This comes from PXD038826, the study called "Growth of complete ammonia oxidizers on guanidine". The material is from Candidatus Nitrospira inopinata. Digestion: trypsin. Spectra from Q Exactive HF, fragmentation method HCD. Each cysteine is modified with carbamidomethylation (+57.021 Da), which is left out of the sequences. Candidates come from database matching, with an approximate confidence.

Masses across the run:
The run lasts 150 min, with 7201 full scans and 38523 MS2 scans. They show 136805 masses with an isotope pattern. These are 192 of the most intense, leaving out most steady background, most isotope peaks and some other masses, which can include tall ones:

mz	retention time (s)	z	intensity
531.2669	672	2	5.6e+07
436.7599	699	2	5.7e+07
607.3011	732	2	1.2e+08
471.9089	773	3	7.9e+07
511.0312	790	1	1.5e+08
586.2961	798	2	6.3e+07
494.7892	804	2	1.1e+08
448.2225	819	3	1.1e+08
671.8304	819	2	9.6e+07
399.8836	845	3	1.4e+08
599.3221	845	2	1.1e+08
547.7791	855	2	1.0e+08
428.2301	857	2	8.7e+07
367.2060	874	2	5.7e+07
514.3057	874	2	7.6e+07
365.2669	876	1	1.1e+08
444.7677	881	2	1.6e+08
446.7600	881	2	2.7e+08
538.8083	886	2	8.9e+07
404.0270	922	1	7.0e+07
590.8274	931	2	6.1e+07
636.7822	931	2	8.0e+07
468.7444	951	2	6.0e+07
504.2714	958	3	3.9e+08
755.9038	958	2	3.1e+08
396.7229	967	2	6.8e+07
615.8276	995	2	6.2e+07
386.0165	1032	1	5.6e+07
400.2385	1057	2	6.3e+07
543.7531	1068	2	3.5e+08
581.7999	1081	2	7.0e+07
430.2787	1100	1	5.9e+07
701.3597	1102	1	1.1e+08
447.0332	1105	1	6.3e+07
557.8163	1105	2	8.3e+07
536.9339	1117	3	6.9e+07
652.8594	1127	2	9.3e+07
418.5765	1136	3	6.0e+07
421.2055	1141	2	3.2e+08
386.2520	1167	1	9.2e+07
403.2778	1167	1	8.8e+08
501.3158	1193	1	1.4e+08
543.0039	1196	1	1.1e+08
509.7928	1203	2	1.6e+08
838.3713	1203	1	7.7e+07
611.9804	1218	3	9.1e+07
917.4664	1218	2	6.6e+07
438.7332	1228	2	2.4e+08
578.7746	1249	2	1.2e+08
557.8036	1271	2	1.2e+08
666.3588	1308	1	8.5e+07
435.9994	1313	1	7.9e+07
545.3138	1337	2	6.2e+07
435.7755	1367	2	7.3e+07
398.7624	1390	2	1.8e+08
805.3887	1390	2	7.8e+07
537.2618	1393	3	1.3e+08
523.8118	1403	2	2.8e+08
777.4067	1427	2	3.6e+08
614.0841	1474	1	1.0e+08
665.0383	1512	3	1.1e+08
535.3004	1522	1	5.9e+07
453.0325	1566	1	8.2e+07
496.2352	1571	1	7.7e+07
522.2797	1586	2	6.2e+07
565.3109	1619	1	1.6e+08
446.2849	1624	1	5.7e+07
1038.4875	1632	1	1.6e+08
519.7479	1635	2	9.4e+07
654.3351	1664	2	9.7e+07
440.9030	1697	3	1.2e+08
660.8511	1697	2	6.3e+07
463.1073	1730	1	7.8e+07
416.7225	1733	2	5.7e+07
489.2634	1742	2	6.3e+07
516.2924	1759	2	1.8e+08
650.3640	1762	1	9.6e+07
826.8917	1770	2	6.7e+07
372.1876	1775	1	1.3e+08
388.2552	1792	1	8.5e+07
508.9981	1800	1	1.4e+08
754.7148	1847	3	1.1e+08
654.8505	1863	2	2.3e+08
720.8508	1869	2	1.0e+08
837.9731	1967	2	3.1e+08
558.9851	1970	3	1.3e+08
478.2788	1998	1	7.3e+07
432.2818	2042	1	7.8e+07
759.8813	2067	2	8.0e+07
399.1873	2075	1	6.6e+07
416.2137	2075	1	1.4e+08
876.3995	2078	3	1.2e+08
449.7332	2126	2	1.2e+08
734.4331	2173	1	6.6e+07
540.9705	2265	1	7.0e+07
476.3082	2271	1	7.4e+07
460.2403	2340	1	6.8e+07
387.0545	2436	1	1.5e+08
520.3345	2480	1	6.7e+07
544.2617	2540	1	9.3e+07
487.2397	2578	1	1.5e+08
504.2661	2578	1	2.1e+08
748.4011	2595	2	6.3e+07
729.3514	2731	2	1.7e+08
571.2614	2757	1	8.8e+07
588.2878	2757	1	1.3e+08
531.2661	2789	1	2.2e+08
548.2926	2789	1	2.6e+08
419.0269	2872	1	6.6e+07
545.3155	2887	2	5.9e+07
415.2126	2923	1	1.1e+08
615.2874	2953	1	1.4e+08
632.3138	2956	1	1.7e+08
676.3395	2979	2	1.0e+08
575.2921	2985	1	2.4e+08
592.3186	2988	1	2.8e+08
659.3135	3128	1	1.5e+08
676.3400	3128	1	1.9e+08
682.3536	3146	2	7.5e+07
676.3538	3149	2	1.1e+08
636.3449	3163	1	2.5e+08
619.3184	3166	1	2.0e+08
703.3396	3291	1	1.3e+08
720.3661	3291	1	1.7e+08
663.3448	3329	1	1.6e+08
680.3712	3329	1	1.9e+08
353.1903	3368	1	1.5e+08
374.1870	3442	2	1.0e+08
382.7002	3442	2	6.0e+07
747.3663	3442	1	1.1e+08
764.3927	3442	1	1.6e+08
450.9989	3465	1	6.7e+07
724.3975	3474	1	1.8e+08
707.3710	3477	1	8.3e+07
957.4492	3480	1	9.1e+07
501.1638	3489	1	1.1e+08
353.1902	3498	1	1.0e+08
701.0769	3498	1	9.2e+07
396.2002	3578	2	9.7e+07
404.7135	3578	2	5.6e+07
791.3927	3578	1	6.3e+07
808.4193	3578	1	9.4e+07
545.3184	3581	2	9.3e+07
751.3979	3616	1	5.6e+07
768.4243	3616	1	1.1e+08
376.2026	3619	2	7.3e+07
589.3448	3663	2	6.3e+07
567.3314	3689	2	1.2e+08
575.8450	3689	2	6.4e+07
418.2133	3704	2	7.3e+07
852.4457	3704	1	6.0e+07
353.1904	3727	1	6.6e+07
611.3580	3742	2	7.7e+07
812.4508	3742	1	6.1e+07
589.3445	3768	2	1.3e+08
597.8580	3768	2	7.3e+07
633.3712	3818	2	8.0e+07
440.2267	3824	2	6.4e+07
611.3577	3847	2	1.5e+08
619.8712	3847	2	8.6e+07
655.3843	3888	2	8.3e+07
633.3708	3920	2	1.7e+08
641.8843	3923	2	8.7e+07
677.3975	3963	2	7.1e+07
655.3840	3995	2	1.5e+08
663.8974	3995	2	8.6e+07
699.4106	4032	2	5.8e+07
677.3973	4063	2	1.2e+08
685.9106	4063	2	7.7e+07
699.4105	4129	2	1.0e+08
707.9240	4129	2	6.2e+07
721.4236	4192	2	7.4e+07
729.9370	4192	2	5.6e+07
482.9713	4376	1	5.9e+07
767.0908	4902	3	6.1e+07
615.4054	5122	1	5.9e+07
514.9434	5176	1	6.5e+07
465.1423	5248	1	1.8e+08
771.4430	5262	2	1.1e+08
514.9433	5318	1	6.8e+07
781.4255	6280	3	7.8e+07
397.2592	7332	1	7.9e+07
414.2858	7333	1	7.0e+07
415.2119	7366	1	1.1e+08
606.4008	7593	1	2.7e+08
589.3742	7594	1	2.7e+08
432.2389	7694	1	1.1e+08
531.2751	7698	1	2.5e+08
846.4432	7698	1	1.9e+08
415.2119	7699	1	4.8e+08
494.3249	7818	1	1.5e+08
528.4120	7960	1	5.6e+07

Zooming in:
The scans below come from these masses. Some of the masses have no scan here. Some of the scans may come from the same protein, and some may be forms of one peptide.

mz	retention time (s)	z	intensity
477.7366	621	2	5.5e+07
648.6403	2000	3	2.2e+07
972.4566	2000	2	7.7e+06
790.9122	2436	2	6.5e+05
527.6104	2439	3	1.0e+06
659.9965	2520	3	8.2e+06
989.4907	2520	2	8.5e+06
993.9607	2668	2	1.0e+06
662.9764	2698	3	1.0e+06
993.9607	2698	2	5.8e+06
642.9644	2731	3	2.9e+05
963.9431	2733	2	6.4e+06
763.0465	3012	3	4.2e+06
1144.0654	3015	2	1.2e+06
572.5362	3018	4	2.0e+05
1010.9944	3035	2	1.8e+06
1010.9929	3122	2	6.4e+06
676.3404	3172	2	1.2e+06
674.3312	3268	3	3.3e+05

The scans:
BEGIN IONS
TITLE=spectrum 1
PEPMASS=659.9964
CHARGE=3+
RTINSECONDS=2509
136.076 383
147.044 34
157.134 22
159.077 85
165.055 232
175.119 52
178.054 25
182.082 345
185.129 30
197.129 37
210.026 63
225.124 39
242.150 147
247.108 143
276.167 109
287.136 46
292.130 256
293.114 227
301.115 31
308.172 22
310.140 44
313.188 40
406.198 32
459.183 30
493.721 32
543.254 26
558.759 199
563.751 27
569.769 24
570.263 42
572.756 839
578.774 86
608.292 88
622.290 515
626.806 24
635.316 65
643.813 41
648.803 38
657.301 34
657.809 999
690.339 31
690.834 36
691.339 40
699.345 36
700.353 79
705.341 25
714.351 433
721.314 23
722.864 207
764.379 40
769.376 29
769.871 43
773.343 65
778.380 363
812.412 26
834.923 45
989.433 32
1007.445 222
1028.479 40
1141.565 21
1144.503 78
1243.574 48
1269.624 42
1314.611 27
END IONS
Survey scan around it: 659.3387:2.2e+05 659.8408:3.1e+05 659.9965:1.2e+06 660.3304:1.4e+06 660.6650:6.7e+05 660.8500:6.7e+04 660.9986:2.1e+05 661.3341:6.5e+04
Possible peptides:
* SAQGDKADSFHVALQLQY (confidence 99%)
Fragment matches: 136.076 = immonium Y; 157.134 = int(AL-28); 159.077 = b2; 182.082 = y1; 185.129 = int(AL); 242.150 = int(LQ); 287.136 = b3; 292.130 = y2-18; 293.114 = y2-17; 301.115 = int(QGD); 308.172 = int(HVA); 310.140 = y2; 313.188 = int(ALQ); 406.198 = y3-17; 459.183 = b5; 563.751 = b11-18(2+); 572.756 = b11(2+); 622.290 = b12(2+); 648.803 = b13-18(2+); 657.809 = b13(2+); 705.341 = b14-18(2+); 714.351 = b14(2+); 769.376 = b15-18(2+); 769.871 = b15-17(2+); 773.343 = b8; 778.380 = b15(2+); 834.923 = b16(2+); 989.433 = b10-18; 1007.445 = b10; 1144.503 = b11; 1243.574 = b12; 1314.611 = b13

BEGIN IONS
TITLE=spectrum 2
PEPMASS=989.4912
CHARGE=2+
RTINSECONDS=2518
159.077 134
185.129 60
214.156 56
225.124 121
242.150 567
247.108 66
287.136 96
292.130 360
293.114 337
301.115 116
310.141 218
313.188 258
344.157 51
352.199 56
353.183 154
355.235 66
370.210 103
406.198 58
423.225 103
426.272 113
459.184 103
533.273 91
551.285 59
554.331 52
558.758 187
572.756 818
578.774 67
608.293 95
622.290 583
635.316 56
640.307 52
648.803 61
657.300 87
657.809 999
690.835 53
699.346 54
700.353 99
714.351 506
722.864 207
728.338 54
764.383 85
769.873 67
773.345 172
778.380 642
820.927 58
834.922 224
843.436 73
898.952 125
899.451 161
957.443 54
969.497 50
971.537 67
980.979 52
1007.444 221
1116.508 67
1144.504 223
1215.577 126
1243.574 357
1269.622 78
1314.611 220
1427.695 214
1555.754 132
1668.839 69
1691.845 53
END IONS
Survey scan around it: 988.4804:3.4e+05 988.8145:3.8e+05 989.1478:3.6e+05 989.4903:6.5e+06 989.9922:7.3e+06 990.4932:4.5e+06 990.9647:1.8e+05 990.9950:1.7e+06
Same neutral mass as scan 1, at another charge and at about the same time. Recurring here: that scan's b12, b12(2+), b13, b13(2+), b14(2+), b15(2+), b16(2+) and y2.
Possible peptides:
* SAQGDKADSFHVALQLQY (confidence 99%)
Fragment matches: 159.077 = b2; 185.129 = int(AL); 214.156 = int(LQ-28); 242.150 = int(LQ); 287.136 = b3; 292.130 = y2-18; 293.114 = y2-17; 301.115 = int(QGD); 310.141 = y2; 313.188 = int(ALQ); 344.157 = b4; 355.235 = int(LQL); 370.210 = int(QLQ); 406.198 = y3-17; 423.225 = y3; 426.272 = int(ALQL); 459.184 = b5; 533.273 = y4-18; 551.285 = y4; 572.756 = b11(2+); 622.290 = b12(2+); 640.307 = b7-18; 648.803 = b13-18(2+); 657.809 = b13(2+); 714.351 = b14(2+); 769.873 = b15-17(2+); 773.345 = b8; 778.380 = b15(2+); 834.922 = b16(2+); 898.952 = b17(2+); 899.451 = b17(2+) isotope; 971.537 = y8; 980.979 = prec-17(2+); 1007.444 = b10; 1116.508 = a11; 1144.504 = b11; 1215.577 = a12; 1243.574 = b12; 1314.611 = b13; 1427.695 = b14; 1555.754 = b15; 1668.839 = b16; 1691.845 = y15

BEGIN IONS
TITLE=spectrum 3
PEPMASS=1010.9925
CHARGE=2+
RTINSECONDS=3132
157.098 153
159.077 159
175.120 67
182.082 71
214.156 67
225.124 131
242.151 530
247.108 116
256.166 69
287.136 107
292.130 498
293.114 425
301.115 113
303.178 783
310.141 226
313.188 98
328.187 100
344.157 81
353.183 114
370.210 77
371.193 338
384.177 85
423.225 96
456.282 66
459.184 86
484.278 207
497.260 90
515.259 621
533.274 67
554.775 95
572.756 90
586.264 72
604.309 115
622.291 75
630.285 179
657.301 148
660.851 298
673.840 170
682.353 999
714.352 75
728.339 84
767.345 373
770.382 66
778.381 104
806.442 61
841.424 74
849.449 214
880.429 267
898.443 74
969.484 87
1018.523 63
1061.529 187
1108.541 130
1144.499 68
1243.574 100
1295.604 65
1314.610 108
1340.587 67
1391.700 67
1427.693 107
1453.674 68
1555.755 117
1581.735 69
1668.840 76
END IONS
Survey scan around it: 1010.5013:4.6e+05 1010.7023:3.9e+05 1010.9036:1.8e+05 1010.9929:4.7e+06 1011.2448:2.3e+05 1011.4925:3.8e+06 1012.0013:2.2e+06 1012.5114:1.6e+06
Possible peptides: unassigned

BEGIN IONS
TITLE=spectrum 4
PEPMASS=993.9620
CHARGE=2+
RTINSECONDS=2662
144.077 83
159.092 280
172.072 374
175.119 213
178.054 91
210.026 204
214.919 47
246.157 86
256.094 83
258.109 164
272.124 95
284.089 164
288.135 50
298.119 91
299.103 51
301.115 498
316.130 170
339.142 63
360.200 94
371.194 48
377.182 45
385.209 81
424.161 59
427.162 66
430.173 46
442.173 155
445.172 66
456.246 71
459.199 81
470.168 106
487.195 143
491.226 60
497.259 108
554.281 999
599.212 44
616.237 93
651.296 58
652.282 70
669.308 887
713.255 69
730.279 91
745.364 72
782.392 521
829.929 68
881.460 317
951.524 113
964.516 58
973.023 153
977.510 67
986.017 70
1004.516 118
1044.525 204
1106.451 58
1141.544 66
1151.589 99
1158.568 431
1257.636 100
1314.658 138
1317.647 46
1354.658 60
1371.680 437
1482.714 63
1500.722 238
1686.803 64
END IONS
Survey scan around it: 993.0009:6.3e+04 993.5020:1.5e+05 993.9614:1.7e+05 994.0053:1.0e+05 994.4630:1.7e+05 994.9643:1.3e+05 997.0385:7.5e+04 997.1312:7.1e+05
Possible peptides:
* (carb)-QEWEGGVNYVIDGHNAR (confidence 90%)
Fragment matches: 144.077 = a1; 159.092 = immonium W; 172.072 = b1; 175.119 = y1; 246.157 = y2; 284.089 = b2-17; 288.135 = int(EW-28); 298.119 = int(EW-18); 301.115 = b2; 316.130 = int(EW); 360.200 = y3; 377.182 = int(VNY); 385.209 = int(VIDG); 424.161 = int(DGHN); 427.162 = int(EWE-18); 430.173 = int(WEGG); 445.172 = int(EWE); 459.199 = a3; 470.168 = b3-17; 487.195 = b3; 497.259 = y4; 554.281 = y5; 599.212 = b4-17; 616.237 = b4; 651.296 = y6-18; 652.282 = y6-17; 669.308 = y6; 713.255 = b6-17; 730.279 = b6; 782.392 = y7; 881.460 = y8; 1044.525 = y9; 1106.451 = b9; 1141.544 = y10-17; 1158.568 = y10; 1257.636 = y11; 1314.658 = y12; 1354.658 = y13-17; 1371.680 = y13; 1482.714 = y14-18; 1500.722 = y14; 1686.803 = y15

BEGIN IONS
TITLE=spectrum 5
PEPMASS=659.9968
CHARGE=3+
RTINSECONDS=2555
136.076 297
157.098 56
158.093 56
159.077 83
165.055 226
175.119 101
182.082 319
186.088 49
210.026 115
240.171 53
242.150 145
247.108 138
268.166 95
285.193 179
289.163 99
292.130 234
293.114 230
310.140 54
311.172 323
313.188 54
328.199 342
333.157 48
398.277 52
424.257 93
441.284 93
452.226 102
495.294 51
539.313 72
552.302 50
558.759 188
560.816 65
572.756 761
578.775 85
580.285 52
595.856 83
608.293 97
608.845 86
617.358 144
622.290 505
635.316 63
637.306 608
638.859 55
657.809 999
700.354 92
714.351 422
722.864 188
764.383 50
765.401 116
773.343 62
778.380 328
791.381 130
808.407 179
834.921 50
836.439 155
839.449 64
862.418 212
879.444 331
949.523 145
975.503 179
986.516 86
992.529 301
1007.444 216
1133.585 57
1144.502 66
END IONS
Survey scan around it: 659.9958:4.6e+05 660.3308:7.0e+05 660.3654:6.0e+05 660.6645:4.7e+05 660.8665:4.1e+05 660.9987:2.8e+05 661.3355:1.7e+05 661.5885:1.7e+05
The same neutral mass as scan 2, in a different charge state. Shared peaks include scan 2's b11, b11(2+), b12(2+), b13(2+), b14(2+), b15(2+), b16(2+) and y2.
Possible peptides:
* SAQGDKADSFHVALQLQY (confidence 99%)
Fragment matches: 136.076 = immonium Y; 159.077 = b2; 182.082 = y1; 292.130 = y2-18; 293.114 = y2-17; 310.140 = y2; 313.188 = int(ALQ); 572.756 = b11(2+); 622.290 = b12(2+); 657.809 = b13(2+); 714.351 = b14(2+); 773.343 = b8; 778.380 = b15(2+); 834.921 = b16(2+); 1007.444 = b10; 1144.502 = b11

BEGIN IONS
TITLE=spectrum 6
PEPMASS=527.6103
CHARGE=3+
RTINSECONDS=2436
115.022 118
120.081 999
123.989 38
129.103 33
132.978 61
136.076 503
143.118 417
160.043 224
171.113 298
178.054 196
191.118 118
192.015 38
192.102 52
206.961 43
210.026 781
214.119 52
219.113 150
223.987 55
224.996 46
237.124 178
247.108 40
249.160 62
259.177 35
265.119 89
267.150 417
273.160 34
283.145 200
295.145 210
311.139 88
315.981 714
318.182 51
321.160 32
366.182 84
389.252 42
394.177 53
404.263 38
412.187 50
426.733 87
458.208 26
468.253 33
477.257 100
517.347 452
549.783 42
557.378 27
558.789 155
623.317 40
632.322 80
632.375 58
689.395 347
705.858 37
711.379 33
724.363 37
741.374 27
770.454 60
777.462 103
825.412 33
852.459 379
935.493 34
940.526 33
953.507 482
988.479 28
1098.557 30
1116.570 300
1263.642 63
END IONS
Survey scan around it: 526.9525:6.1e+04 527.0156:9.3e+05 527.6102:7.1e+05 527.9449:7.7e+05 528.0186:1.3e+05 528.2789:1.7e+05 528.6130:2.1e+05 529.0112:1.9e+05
Possible peptides:
* VAFFYTYGDLRTK (confidence 99%)
Fragment matches: 120.081 = immonium F; 129.103 = y1-18; 136.076 = immonium Y; 143.118 = a2; 171.113 = b2; 191.118 = int(AF-28); 219.113 = int(AF); 237.124 = int(YT-28); 247.108 = int(YT-18); 259.177 = y4(2+); 265.119 = int(YT); 267.150 = int(FF-28); 283.145 = int(FY-28); 295.145 = int(FF); 311.139 = int(FY); 318.182 = b3; 366.182 = int(AFF); 394.177 = int(FYT-18); 404.263 = y3; 412.187 = int(FYT); 426.733 = y7(2+); 458.208 = int(FFY); 468.253 = y8-18(2+); 477.257 = y8(2+); 517.347 = y4; 549.783 = y9-18(2+); 558.789 = y9(2+); 623.317 = y10-18(2+); 632.322 = y10(2+); 632.375 = y5; 689.395 = y6; 705.858 = y11(2+); 741.374 = y12(2+); 852.459 = y7; 935.493 = y8-18; 953.507 = y8; 1098.557 = y9-18; 1116.570 = y9; 1263.642 = y10

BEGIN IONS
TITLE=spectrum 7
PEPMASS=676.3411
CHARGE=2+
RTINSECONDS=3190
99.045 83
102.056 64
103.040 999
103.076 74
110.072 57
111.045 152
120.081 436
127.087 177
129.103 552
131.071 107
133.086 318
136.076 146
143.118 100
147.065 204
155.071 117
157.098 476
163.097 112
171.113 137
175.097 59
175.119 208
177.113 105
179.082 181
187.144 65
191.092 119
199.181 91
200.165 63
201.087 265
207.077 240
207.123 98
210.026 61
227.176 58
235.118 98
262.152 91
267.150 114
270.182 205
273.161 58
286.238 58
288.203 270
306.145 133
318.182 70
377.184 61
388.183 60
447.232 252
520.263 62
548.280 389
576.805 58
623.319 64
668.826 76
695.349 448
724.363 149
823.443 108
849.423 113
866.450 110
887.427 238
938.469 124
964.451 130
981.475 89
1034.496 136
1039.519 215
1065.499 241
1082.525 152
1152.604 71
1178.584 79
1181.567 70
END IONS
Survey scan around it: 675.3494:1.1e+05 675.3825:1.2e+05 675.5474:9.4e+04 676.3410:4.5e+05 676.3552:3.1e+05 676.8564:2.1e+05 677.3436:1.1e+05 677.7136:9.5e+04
Against scan 6, the neutral mass is about 229.14 Da lighter. Shared peaks include that scan's b2 and b3. Moved by the same mass: scan 6's y3 to 175.119 (y1 here), y4 to 288.203 (y2 here), y7 to 623.319 (y5 here), y8 to 724.363 (y6 here), y9 to 887.427 (y7 here).
Possible peptides:
* VAFFYTYGDLR (confidence 99%)
Fragment matches: 120.081 = immonium F; 136.076 = immonium Y; 143.118 = a2; 171.113 = b2; 175.119 = y1; 288.203 = y2; 318.182 = b3; 623.319 = y5; 724.363 = y6; 887.427 = y7; 1034.496 = y8; 1181.567 = y9

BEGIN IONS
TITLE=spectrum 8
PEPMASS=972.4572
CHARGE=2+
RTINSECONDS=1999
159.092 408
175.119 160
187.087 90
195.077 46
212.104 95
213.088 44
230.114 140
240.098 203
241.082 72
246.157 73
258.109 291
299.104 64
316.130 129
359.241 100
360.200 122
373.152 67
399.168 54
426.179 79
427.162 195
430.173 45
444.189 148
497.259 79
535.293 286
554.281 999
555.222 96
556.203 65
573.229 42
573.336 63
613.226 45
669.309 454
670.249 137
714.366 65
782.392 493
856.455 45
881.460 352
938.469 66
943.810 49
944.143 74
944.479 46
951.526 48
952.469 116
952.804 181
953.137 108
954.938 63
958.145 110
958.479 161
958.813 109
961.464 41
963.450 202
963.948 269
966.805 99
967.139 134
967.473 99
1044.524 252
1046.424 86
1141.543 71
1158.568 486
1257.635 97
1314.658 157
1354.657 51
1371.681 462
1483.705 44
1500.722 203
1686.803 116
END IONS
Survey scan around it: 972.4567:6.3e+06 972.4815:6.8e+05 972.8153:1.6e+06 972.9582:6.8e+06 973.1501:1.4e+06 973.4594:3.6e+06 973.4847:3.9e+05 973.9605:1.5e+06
Compared with scan 4, this peptide measures about 43.01 Da lighter. The peaks in common include scan 4's y8, y9, y10, y11, y12, y13, y14 and y15. Shifted by that mass: that scan's b2 to 258.109, b3 to 444.189, b4 to 573.229.
Possible peptides:
* QEWEGGVNYVIDGHNAR (confidence 99%)
Fragment matches: 159.092 = immonium W; 175.119 = y1; 230.114 = a2; 240.098 = b2-18; 241.082 = b2-17; 246.157 = y2; 258.109 = b2; 316.130 = int(EW); 360.200 = y3; 373.152 = int(WEG); 426.179 = b3-18; 427.162 = b3-17; 430.173 = int(WEGG); 444.189 = b3; 497.259 = y4; 554.281 = y5; 555.222 = b4-18; 556.203 = b4-17; 573.229 = b4; 613.226 = b5-17; 669.309 = y6; 670.249 = b6-17; 782.392 = y7; 881.460 = y8; 963.450 = prec-18(2+); 963.948 = prec-17(2+); 1044.524 = y9; 1046.424 = b9-17; 1141.543 = y10-17; 1158.568 = y10; 1257.635 = y11; 1314.658 = y12; 1354.657 = y13-17; 1371.681 = y13; 1483.705 = y14-17; 1500.722 = y14; 1686.803 = y15

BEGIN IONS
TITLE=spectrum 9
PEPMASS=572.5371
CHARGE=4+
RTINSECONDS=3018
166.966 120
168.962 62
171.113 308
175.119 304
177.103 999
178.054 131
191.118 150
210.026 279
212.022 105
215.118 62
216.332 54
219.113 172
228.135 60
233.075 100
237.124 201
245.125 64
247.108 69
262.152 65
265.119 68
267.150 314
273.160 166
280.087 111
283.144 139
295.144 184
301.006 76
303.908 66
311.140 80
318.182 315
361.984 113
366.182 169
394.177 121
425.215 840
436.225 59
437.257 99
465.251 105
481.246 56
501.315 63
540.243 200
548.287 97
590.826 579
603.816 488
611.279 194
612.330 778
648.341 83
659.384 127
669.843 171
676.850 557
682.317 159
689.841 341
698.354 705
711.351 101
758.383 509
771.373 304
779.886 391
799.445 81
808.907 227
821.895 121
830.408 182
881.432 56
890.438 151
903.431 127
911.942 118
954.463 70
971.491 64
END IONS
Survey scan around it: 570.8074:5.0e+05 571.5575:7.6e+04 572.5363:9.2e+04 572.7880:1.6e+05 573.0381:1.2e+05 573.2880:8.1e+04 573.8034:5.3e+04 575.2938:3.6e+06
Relative to scan 6, this peptide measures about 706.31 Da heavier. Shared peaks include scan 6's b2 and b3. Shifted by that mass, divided by the ion's charge: scan 6's y4(2+) to 612.330 (y10(2+) here), y7(2+) to 779.886 (y13(2+) here), y8(2+) to 830.408 (y14(2+) here), y9(2+) to 911.942 (y15(2+) here).
Possible peptides:
* VAFFYTYGDLRTK(carb)AADYSR (confidence 90%)
Fragment matches: 171.113 = b2; 175.119 = y1; 191.118 = int(AF-28); 219.113 = int(AF); 237.124 = int(YT-28); 245.125 = y2-17; 247.108 = int(YT-18); 262.152 = y2; 265.119 = int(YT); 267.150 = int(FF-28); 283.144 = int(FY-28); 295.144 = int(FF); 311.140 = int(FY); 318.182 = b3; 366.182 = int(AFF); 425.215 = y3; 437.257 = a4; 465.251 = b4; 540.243 = y4; 603.816 = y10-17(2+); 611.279 = y5; 612.330 = y10(2+); 669.843 = y11(2+); 682.317 = y6; 689.841 = y12-17(2+); 698.354 = y12(2+); 711.351 = b6-18; 771.373 = y13-17(2+); 779.886 = y13(2+); 821.895 = y14-17(2+); 830.408 = y14(2+); 903.431 = y15-17(2+); 911.942 = y15(2+); 954.463 = y8

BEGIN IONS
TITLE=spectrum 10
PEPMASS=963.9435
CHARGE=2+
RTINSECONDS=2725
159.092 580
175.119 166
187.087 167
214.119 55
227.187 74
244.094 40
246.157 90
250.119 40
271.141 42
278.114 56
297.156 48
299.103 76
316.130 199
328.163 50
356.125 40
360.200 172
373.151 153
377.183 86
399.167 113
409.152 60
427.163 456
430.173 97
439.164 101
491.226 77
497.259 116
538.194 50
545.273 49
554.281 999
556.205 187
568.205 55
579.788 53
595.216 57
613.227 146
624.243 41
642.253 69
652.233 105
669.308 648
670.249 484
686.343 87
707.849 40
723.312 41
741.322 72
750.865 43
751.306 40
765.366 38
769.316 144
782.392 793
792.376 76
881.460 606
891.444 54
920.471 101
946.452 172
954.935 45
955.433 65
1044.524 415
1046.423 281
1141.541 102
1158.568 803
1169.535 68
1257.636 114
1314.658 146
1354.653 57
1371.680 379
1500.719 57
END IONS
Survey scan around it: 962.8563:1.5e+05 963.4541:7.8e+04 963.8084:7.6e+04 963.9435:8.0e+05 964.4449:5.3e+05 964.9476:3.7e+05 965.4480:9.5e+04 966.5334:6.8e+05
Relative to scan 8, the neutral mass is about 17.03 Da lighter. The peaks in common include that scan's y7, y8, y9, y10, y11, y12, y13 and y14. Moved by the same mass: scan 8's b3 to 427.163, b4 to 556.205.
Possible peptides:
* (pyro)-QEWEGGVNYVIDGHNAR (confidence 99%)
Fragment matches: 159.092 = immonium W; 175.119 = y1; 214.119 = int(VN); 244.094 = int(EGG); 246.157 = y2; 250.119 = int(NY-28); 271.141 = int(GVN); 278.114 = int(NY); 316.130 = int(EW); 328.163 = int(GGVN); 360.200 = y3; 373.151 = int(WEG); 377.183 = int(VNY); 399.167 = a3; 409.152 = b3-18; 427.163 = b3; 430.173 = int(WEGG); 497.259 = y4; 538.194 = b4-18; 554.281 = y5; 556.205 = b4; 579.788 = y10(2+); 595.216 = b5-18; 613.227 = b5; 642.253 = a6; 652.233 = b6-18; 669.308 = y6; 670.249 = b6; 686.343 = y13(2+); 741.322 = a7; 750.865 = y14(2+); 751.306 = b7-18; 765.366 = y7-17; 769.316 = b7; 782.392 = y7; 881.460 = y8; 954.935 = prec-18(2+); 955.433 = prec-17(2+); 1044.524 = y9; 1046.423 = b9; 1141.541 = y10-17; 1158.568 = y10; 1257.636 = y11; 1314.658 = y12; 1354.653 = y13-17; 1371.680 = y13; 1500.719 = y14

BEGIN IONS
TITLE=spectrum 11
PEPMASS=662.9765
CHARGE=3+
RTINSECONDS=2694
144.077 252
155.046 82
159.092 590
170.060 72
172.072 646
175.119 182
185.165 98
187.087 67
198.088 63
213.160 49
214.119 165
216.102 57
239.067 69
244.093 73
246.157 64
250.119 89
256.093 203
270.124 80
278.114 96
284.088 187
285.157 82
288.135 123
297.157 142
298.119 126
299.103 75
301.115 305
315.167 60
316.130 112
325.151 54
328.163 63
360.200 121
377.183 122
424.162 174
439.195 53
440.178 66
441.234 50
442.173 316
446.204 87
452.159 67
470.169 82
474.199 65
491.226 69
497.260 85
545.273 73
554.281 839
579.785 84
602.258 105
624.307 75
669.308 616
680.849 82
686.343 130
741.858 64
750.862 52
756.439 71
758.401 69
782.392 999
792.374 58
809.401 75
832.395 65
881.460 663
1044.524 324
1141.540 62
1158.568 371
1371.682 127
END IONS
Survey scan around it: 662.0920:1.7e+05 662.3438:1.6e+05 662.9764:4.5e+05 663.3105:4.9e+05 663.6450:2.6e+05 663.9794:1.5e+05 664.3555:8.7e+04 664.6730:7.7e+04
Same neutral mass as scan 4, at another charge. Shared peaks include that scan's y4, y5, y6, y7, y8, y9, y10 and y13.
Possible peptides:
* (carb)-QEWEGGVNYVIDGHNAR (confidence 85%)
Fragment matches: 144.077 = a1; 159.092 = immonium W; 172.072 = b1; 175.119 = y1; 185.165 = int(VI-28); 213.160 = int(VI); 214.119 = int(VN); 244.093 = int(EGG); 246.157 = y2; 250.119 = int(NY-28); 278.114 = int(NY); 284.088 = b2-17; 288.135 = int(EW-28); 298.119 = int(EW-18); 301.115 = b2; 316.130 = int(EW); 328.163 = int(GGVN); 360.200 = y3; 377.183 = int(VNY); 441.234 = y8(2+); 470.169 = b3-17; 497.260 = y4; 554.281 = y5; 579.785 = y10(2+); 669.308 = y6; 686.343 = y13(2+); 741.858 = y14-18(2+); 750.862 = y14(2+); 782.392 = y7; 881.460 = y8; 1044.524 = y9; 1141.540 = y10-17; 1158.568 = y10; 1371.682 = y13

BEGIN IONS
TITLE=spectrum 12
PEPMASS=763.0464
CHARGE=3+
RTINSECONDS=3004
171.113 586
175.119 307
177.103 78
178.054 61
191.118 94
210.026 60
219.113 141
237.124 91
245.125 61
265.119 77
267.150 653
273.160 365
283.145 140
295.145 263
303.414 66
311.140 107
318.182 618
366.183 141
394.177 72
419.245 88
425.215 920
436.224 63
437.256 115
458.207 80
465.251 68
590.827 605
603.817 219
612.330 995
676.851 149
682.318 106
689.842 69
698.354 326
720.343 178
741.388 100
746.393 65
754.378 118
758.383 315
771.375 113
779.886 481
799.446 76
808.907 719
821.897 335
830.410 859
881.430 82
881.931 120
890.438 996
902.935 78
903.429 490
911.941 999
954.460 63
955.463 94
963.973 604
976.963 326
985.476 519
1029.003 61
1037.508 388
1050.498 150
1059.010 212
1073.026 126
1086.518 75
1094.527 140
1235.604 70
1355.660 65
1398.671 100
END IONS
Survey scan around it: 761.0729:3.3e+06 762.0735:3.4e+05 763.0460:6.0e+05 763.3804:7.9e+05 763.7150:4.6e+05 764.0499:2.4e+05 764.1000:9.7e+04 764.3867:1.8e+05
The same neutral mass as scan 9, in a different charge state and at about the same time. Shared peaks include that scan's y3, y6, y8, y10(2+), y12(2+), y13(2+), y14(2+) and y15(2+).
Possible peptides:
* VAFFYTYGDLRTK(carb)AADYSR (confidence 75%)
Fragment matches: 171.113 = b2; 175.119 = y1; 191.118 = int(AF-28); 219.113 = int(AF); 237.124 = int(YT-28); 245.125 = y2-17; 265.119 = int(YT); 267.150 = int(FF-28); 283.145 = int(FY-28); 295.145 = int(FF); 311.140 = int(FY); 318.182 = b3; 366.183 = int(AFF); 425.215 = y3; 437.256 = a4; 458.207 = int(FFY); 465.251 = b4; 603.817 = y10-17(2+); 612.330 = y10(2+); 682.318 = y6; 689.842 = y12-17(2+); 698.354 = y12(2+); 771.375 = y13-17(2+); 779.886 = y13(2+); 821.897 = y14-17(2+); 830.410 = y14(2+); 902.935 = y15-18(2+); 903.429 = y15-17(2+); 911.941 = y15(2+); 954.460 = y8; 976.963 = y16-17(2+); 985.476 = y16(2+); 1050.498 = y17-17(2+); 1059.010 = y17(2+); 1094.527 = y18(2+)

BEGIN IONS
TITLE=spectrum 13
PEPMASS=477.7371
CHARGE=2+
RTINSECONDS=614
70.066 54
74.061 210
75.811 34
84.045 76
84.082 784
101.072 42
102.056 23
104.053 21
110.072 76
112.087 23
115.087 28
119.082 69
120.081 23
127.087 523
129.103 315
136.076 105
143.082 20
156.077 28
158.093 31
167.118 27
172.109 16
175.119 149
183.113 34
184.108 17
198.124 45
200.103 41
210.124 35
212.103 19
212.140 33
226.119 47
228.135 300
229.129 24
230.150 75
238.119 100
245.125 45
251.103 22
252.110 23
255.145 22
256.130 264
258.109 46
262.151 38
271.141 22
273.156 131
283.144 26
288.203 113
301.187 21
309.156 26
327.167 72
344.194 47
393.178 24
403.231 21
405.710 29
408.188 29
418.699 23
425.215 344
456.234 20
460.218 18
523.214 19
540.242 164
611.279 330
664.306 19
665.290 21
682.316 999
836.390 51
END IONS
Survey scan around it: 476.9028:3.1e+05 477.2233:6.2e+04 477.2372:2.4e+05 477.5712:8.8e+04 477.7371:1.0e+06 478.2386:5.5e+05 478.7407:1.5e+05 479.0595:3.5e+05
Compared with scan 9, this peptide measures about 1332.66 Da lighter. Shared peaks include scan 9's y1, y2, y3, y4, y5 and y6.
Possible peptides:
* TK(carb)AADYSR (confidence 80%)
* (carb)-TKAADYSR (confidence 10%)
These differ only in where the modification sits.
Fragment matches for the first candidate: 74.061 = a1; 112.087 = immonium R-17; 115.087 = int(AA-28); 136.076 = immonium Y; 143.082 = int(AA); 158.093 = y1-17; 175.119 = y1; 245.125 = y2-17; 251.103 = int(YS); 255.145 = b2-18; 256.130 = b2-17; 258.109 = int(AAD); 262.151 = y2; 273.156 = b2; 327.167 = b3-17; 344.194 = b3; 408.188 = y3-17; 418.699 = y7-17(2+); 425.215 = y3; 523.214 = y4-17; 540.242 = y4; 611.279 = y5; 664.306 = y6-18; 665.290 = y6-17; 682.316 = y6; 836.390 = y7-17

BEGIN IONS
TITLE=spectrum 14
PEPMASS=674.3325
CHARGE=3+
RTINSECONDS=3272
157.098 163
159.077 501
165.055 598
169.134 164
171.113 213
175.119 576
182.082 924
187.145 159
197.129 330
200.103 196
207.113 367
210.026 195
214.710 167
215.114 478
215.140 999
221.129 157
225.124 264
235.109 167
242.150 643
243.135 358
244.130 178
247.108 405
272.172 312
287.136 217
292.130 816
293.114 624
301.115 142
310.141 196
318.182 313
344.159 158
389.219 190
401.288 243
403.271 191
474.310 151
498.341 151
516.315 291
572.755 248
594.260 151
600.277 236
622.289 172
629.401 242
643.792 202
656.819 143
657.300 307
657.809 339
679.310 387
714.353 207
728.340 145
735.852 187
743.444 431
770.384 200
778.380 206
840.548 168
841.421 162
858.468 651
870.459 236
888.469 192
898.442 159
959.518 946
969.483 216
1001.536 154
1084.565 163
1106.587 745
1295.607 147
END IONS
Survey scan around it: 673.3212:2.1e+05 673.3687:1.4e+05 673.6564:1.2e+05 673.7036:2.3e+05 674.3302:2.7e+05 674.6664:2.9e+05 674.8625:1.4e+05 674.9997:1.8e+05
Relative to scan 5, the neutral mass is about 43.01 Da heavier. Shared peaks include that scan's b2, y1 and y2. Shifted by that mass, divided by the ion's charge: scan 5's b11(2+) to 594.260, b12(2+) to 643.792, b13(2+) to 679.310, b14(2+) to 735.852.
Possible peptides:
* SAQGDK(carb)ADSFHVALQLQY (confidence 65%)
Fragment matches: 159.077 = b2; 182.082 = y1; 287.136 = b3; 292.130 = y2-18; 293.114 = y2-17; 310.141 = y2; 344.159 = b4; 594.260 = b11(2+); 643.792 = b12(2+); 679.310 = b13(2+); 735.852 = b14(2+)

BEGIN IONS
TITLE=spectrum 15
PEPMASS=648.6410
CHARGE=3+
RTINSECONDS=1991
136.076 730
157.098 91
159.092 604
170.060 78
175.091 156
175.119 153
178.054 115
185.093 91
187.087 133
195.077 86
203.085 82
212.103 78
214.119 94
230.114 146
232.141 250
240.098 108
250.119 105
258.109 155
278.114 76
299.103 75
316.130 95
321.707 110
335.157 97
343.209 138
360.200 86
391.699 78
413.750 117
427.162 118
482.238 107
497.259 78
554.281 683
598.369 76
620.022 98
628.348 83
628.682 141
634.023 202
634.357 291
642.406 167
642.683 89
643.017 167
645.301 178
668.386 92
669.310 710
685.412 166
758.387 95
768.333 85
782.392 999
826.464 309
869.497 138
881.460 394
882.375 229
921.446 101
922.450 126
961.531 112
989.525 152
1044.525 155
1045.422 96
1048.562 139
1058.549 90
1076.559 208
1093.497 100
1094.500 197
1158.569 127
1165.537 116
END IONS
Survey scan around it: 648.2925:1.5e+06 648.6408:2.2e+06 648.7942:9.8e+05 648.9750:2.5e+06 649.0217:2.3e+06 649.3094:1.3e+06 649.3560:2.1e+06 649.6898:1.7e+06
Same neutral mass as scan 8, at another charge and at about the same time. Shared peaks include scan 8's y3, y4, y5, y6, y7, y8, y9 and y10.
Possible peptides:
* QEWEGGVNYVIDGHNAR (confidence 99%)
Fragment matches: 136.076 = immonium Y; 157.098 = int(GV); 159.092 = immonium W; 175.119 = y1; 214.119 = int(VN); 230.114 = a2; 240.098 = b2-18; 250.119 = int(NY-28); 258.109 = b2; 278.114 = int(NY); 316.130 = int(EW); 335.157 = y6(2+); 360.200 = y3; 391.699 = y7(2+); 427.162 = b3-17; 497.259 = y4; 554.281 = y5; 669.310 = y6; 768.333 = b7-18; 782.392 = y7; 881.460 = y8; 882.375 = b8-18; 1044.525 = y9; 1158.569 = y10

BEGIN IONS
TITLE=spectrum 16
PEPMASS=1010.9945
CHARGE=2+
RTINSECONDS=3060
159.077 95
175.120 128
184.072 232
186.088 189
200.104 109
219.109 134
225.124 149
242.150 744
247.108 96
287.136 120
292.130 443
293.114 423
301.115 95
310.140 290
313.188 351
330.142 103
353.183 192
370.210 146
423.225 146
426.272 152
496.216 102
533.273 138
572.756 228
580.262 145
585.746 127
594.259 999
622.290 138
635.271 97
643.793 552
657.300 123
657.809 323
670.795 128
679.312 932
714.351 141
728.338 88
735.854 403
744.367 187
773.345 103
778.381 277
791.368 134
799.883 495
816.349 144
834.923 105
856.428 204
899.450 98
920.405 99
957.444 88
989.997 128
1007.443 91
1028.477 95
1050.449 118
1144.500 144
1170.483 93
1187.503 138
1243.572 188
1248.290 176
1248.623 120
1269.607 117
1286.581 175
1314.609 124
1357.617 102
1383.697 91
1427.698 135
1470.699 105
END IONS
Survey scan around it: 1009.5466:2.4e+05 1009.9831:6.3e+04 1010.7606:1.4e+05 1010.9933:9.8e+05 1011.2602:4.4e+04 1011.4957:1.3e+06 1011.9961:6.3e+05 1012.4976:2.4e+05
Possible peptides: none found

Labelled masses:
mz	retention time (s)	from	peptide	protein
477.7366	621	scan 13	TK(carb)AADYSR (site uncertain)	Short chain amide porin (A0A0S4KUZ2)
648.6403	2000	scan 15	QEWEGGVNYVIDGHNAR	Short chain amide porin (A0A0S4KUZ2)
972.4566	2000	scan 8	QEWEGGVNYVIDGHNAR	Short chain amide porin (A0A0S4KUZ2)
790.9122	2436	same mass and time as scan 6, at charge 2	VAFFYTYGDLRTK	Short chain amide porin (A0A0S4KUZ2)
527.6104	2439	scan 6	VAFFYTYGDLRTK	Short chain amide porin (A0A0S4KUZ2)
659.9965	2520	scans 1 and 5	SAQGDKADSFHVALQLQY	Short chain amide porin (A0A0S4KUZ2)
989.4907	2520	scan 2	SAQGDKADSFHVALQLQY	Short chain amide porin (A0A0S4KUZ2)
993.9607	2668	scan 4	(carb)-QEWEGGVNYVIDGHNAR	Short chain amide porin (A0A0S4KUZ2)
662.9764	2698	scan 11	(carb)-QEWEGGVNYVIDGHNAR	Short chain amide porin (A0A0S4KUZ2)
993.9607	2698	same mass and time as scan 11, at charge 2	(carb)-QEWEGGVNYVIDGHNAR	Short chain amide porin (A0A0S4KUZ2)
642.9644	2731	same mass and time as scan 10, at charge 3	(pyro)-QEWEGGVNYVIDGHNAR	Short chain amide porin (A0A0S4KUZ2)
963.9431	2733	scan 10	(pyro)-QEWEGGVNYVIDGHNAR	Short chain amide porin (A0A0S4KUZ2)
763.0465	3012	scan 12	VAFFYTYGDLRTK(carb)AADYSR (uncertain)	Short chain amide porin (A0A0S4KUZ2), if the peptide is right
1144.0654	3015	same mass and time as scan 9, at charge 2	VAFFYTYGDLRTK(carb)AADYSR	Short chain amide porin (A0A0S4KUZ2)
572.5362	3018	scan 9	VAFFYTYGDLRTK(carb)AADYSR	Short chain amide porin (A0A0S4KUZ2)
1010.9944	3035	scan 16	unknown	-
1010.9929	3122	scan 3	unknown	-
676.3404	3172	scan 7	VAFFYTYGDLR	Short chain amide porin (A0A0S4KUZ2)
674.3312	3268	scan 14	SAQGDK(carb)ADSFHVALQLQY (uncertain)	Short chain amide porin (A0A0S4KUZ2), if the peptide is right

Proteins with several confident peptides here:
- Scans 1, 2, 4, 5, 6, 7, 8, 9, 10, 11, 13 and 15: 6 peptides of Short chain amide porin (NITINOP_2921, A0A0S4KUZ2, Candidatus Nitrospira). These scans cover residues 382-435 of its 435 residues. Scans 12 and 14 may belong here too.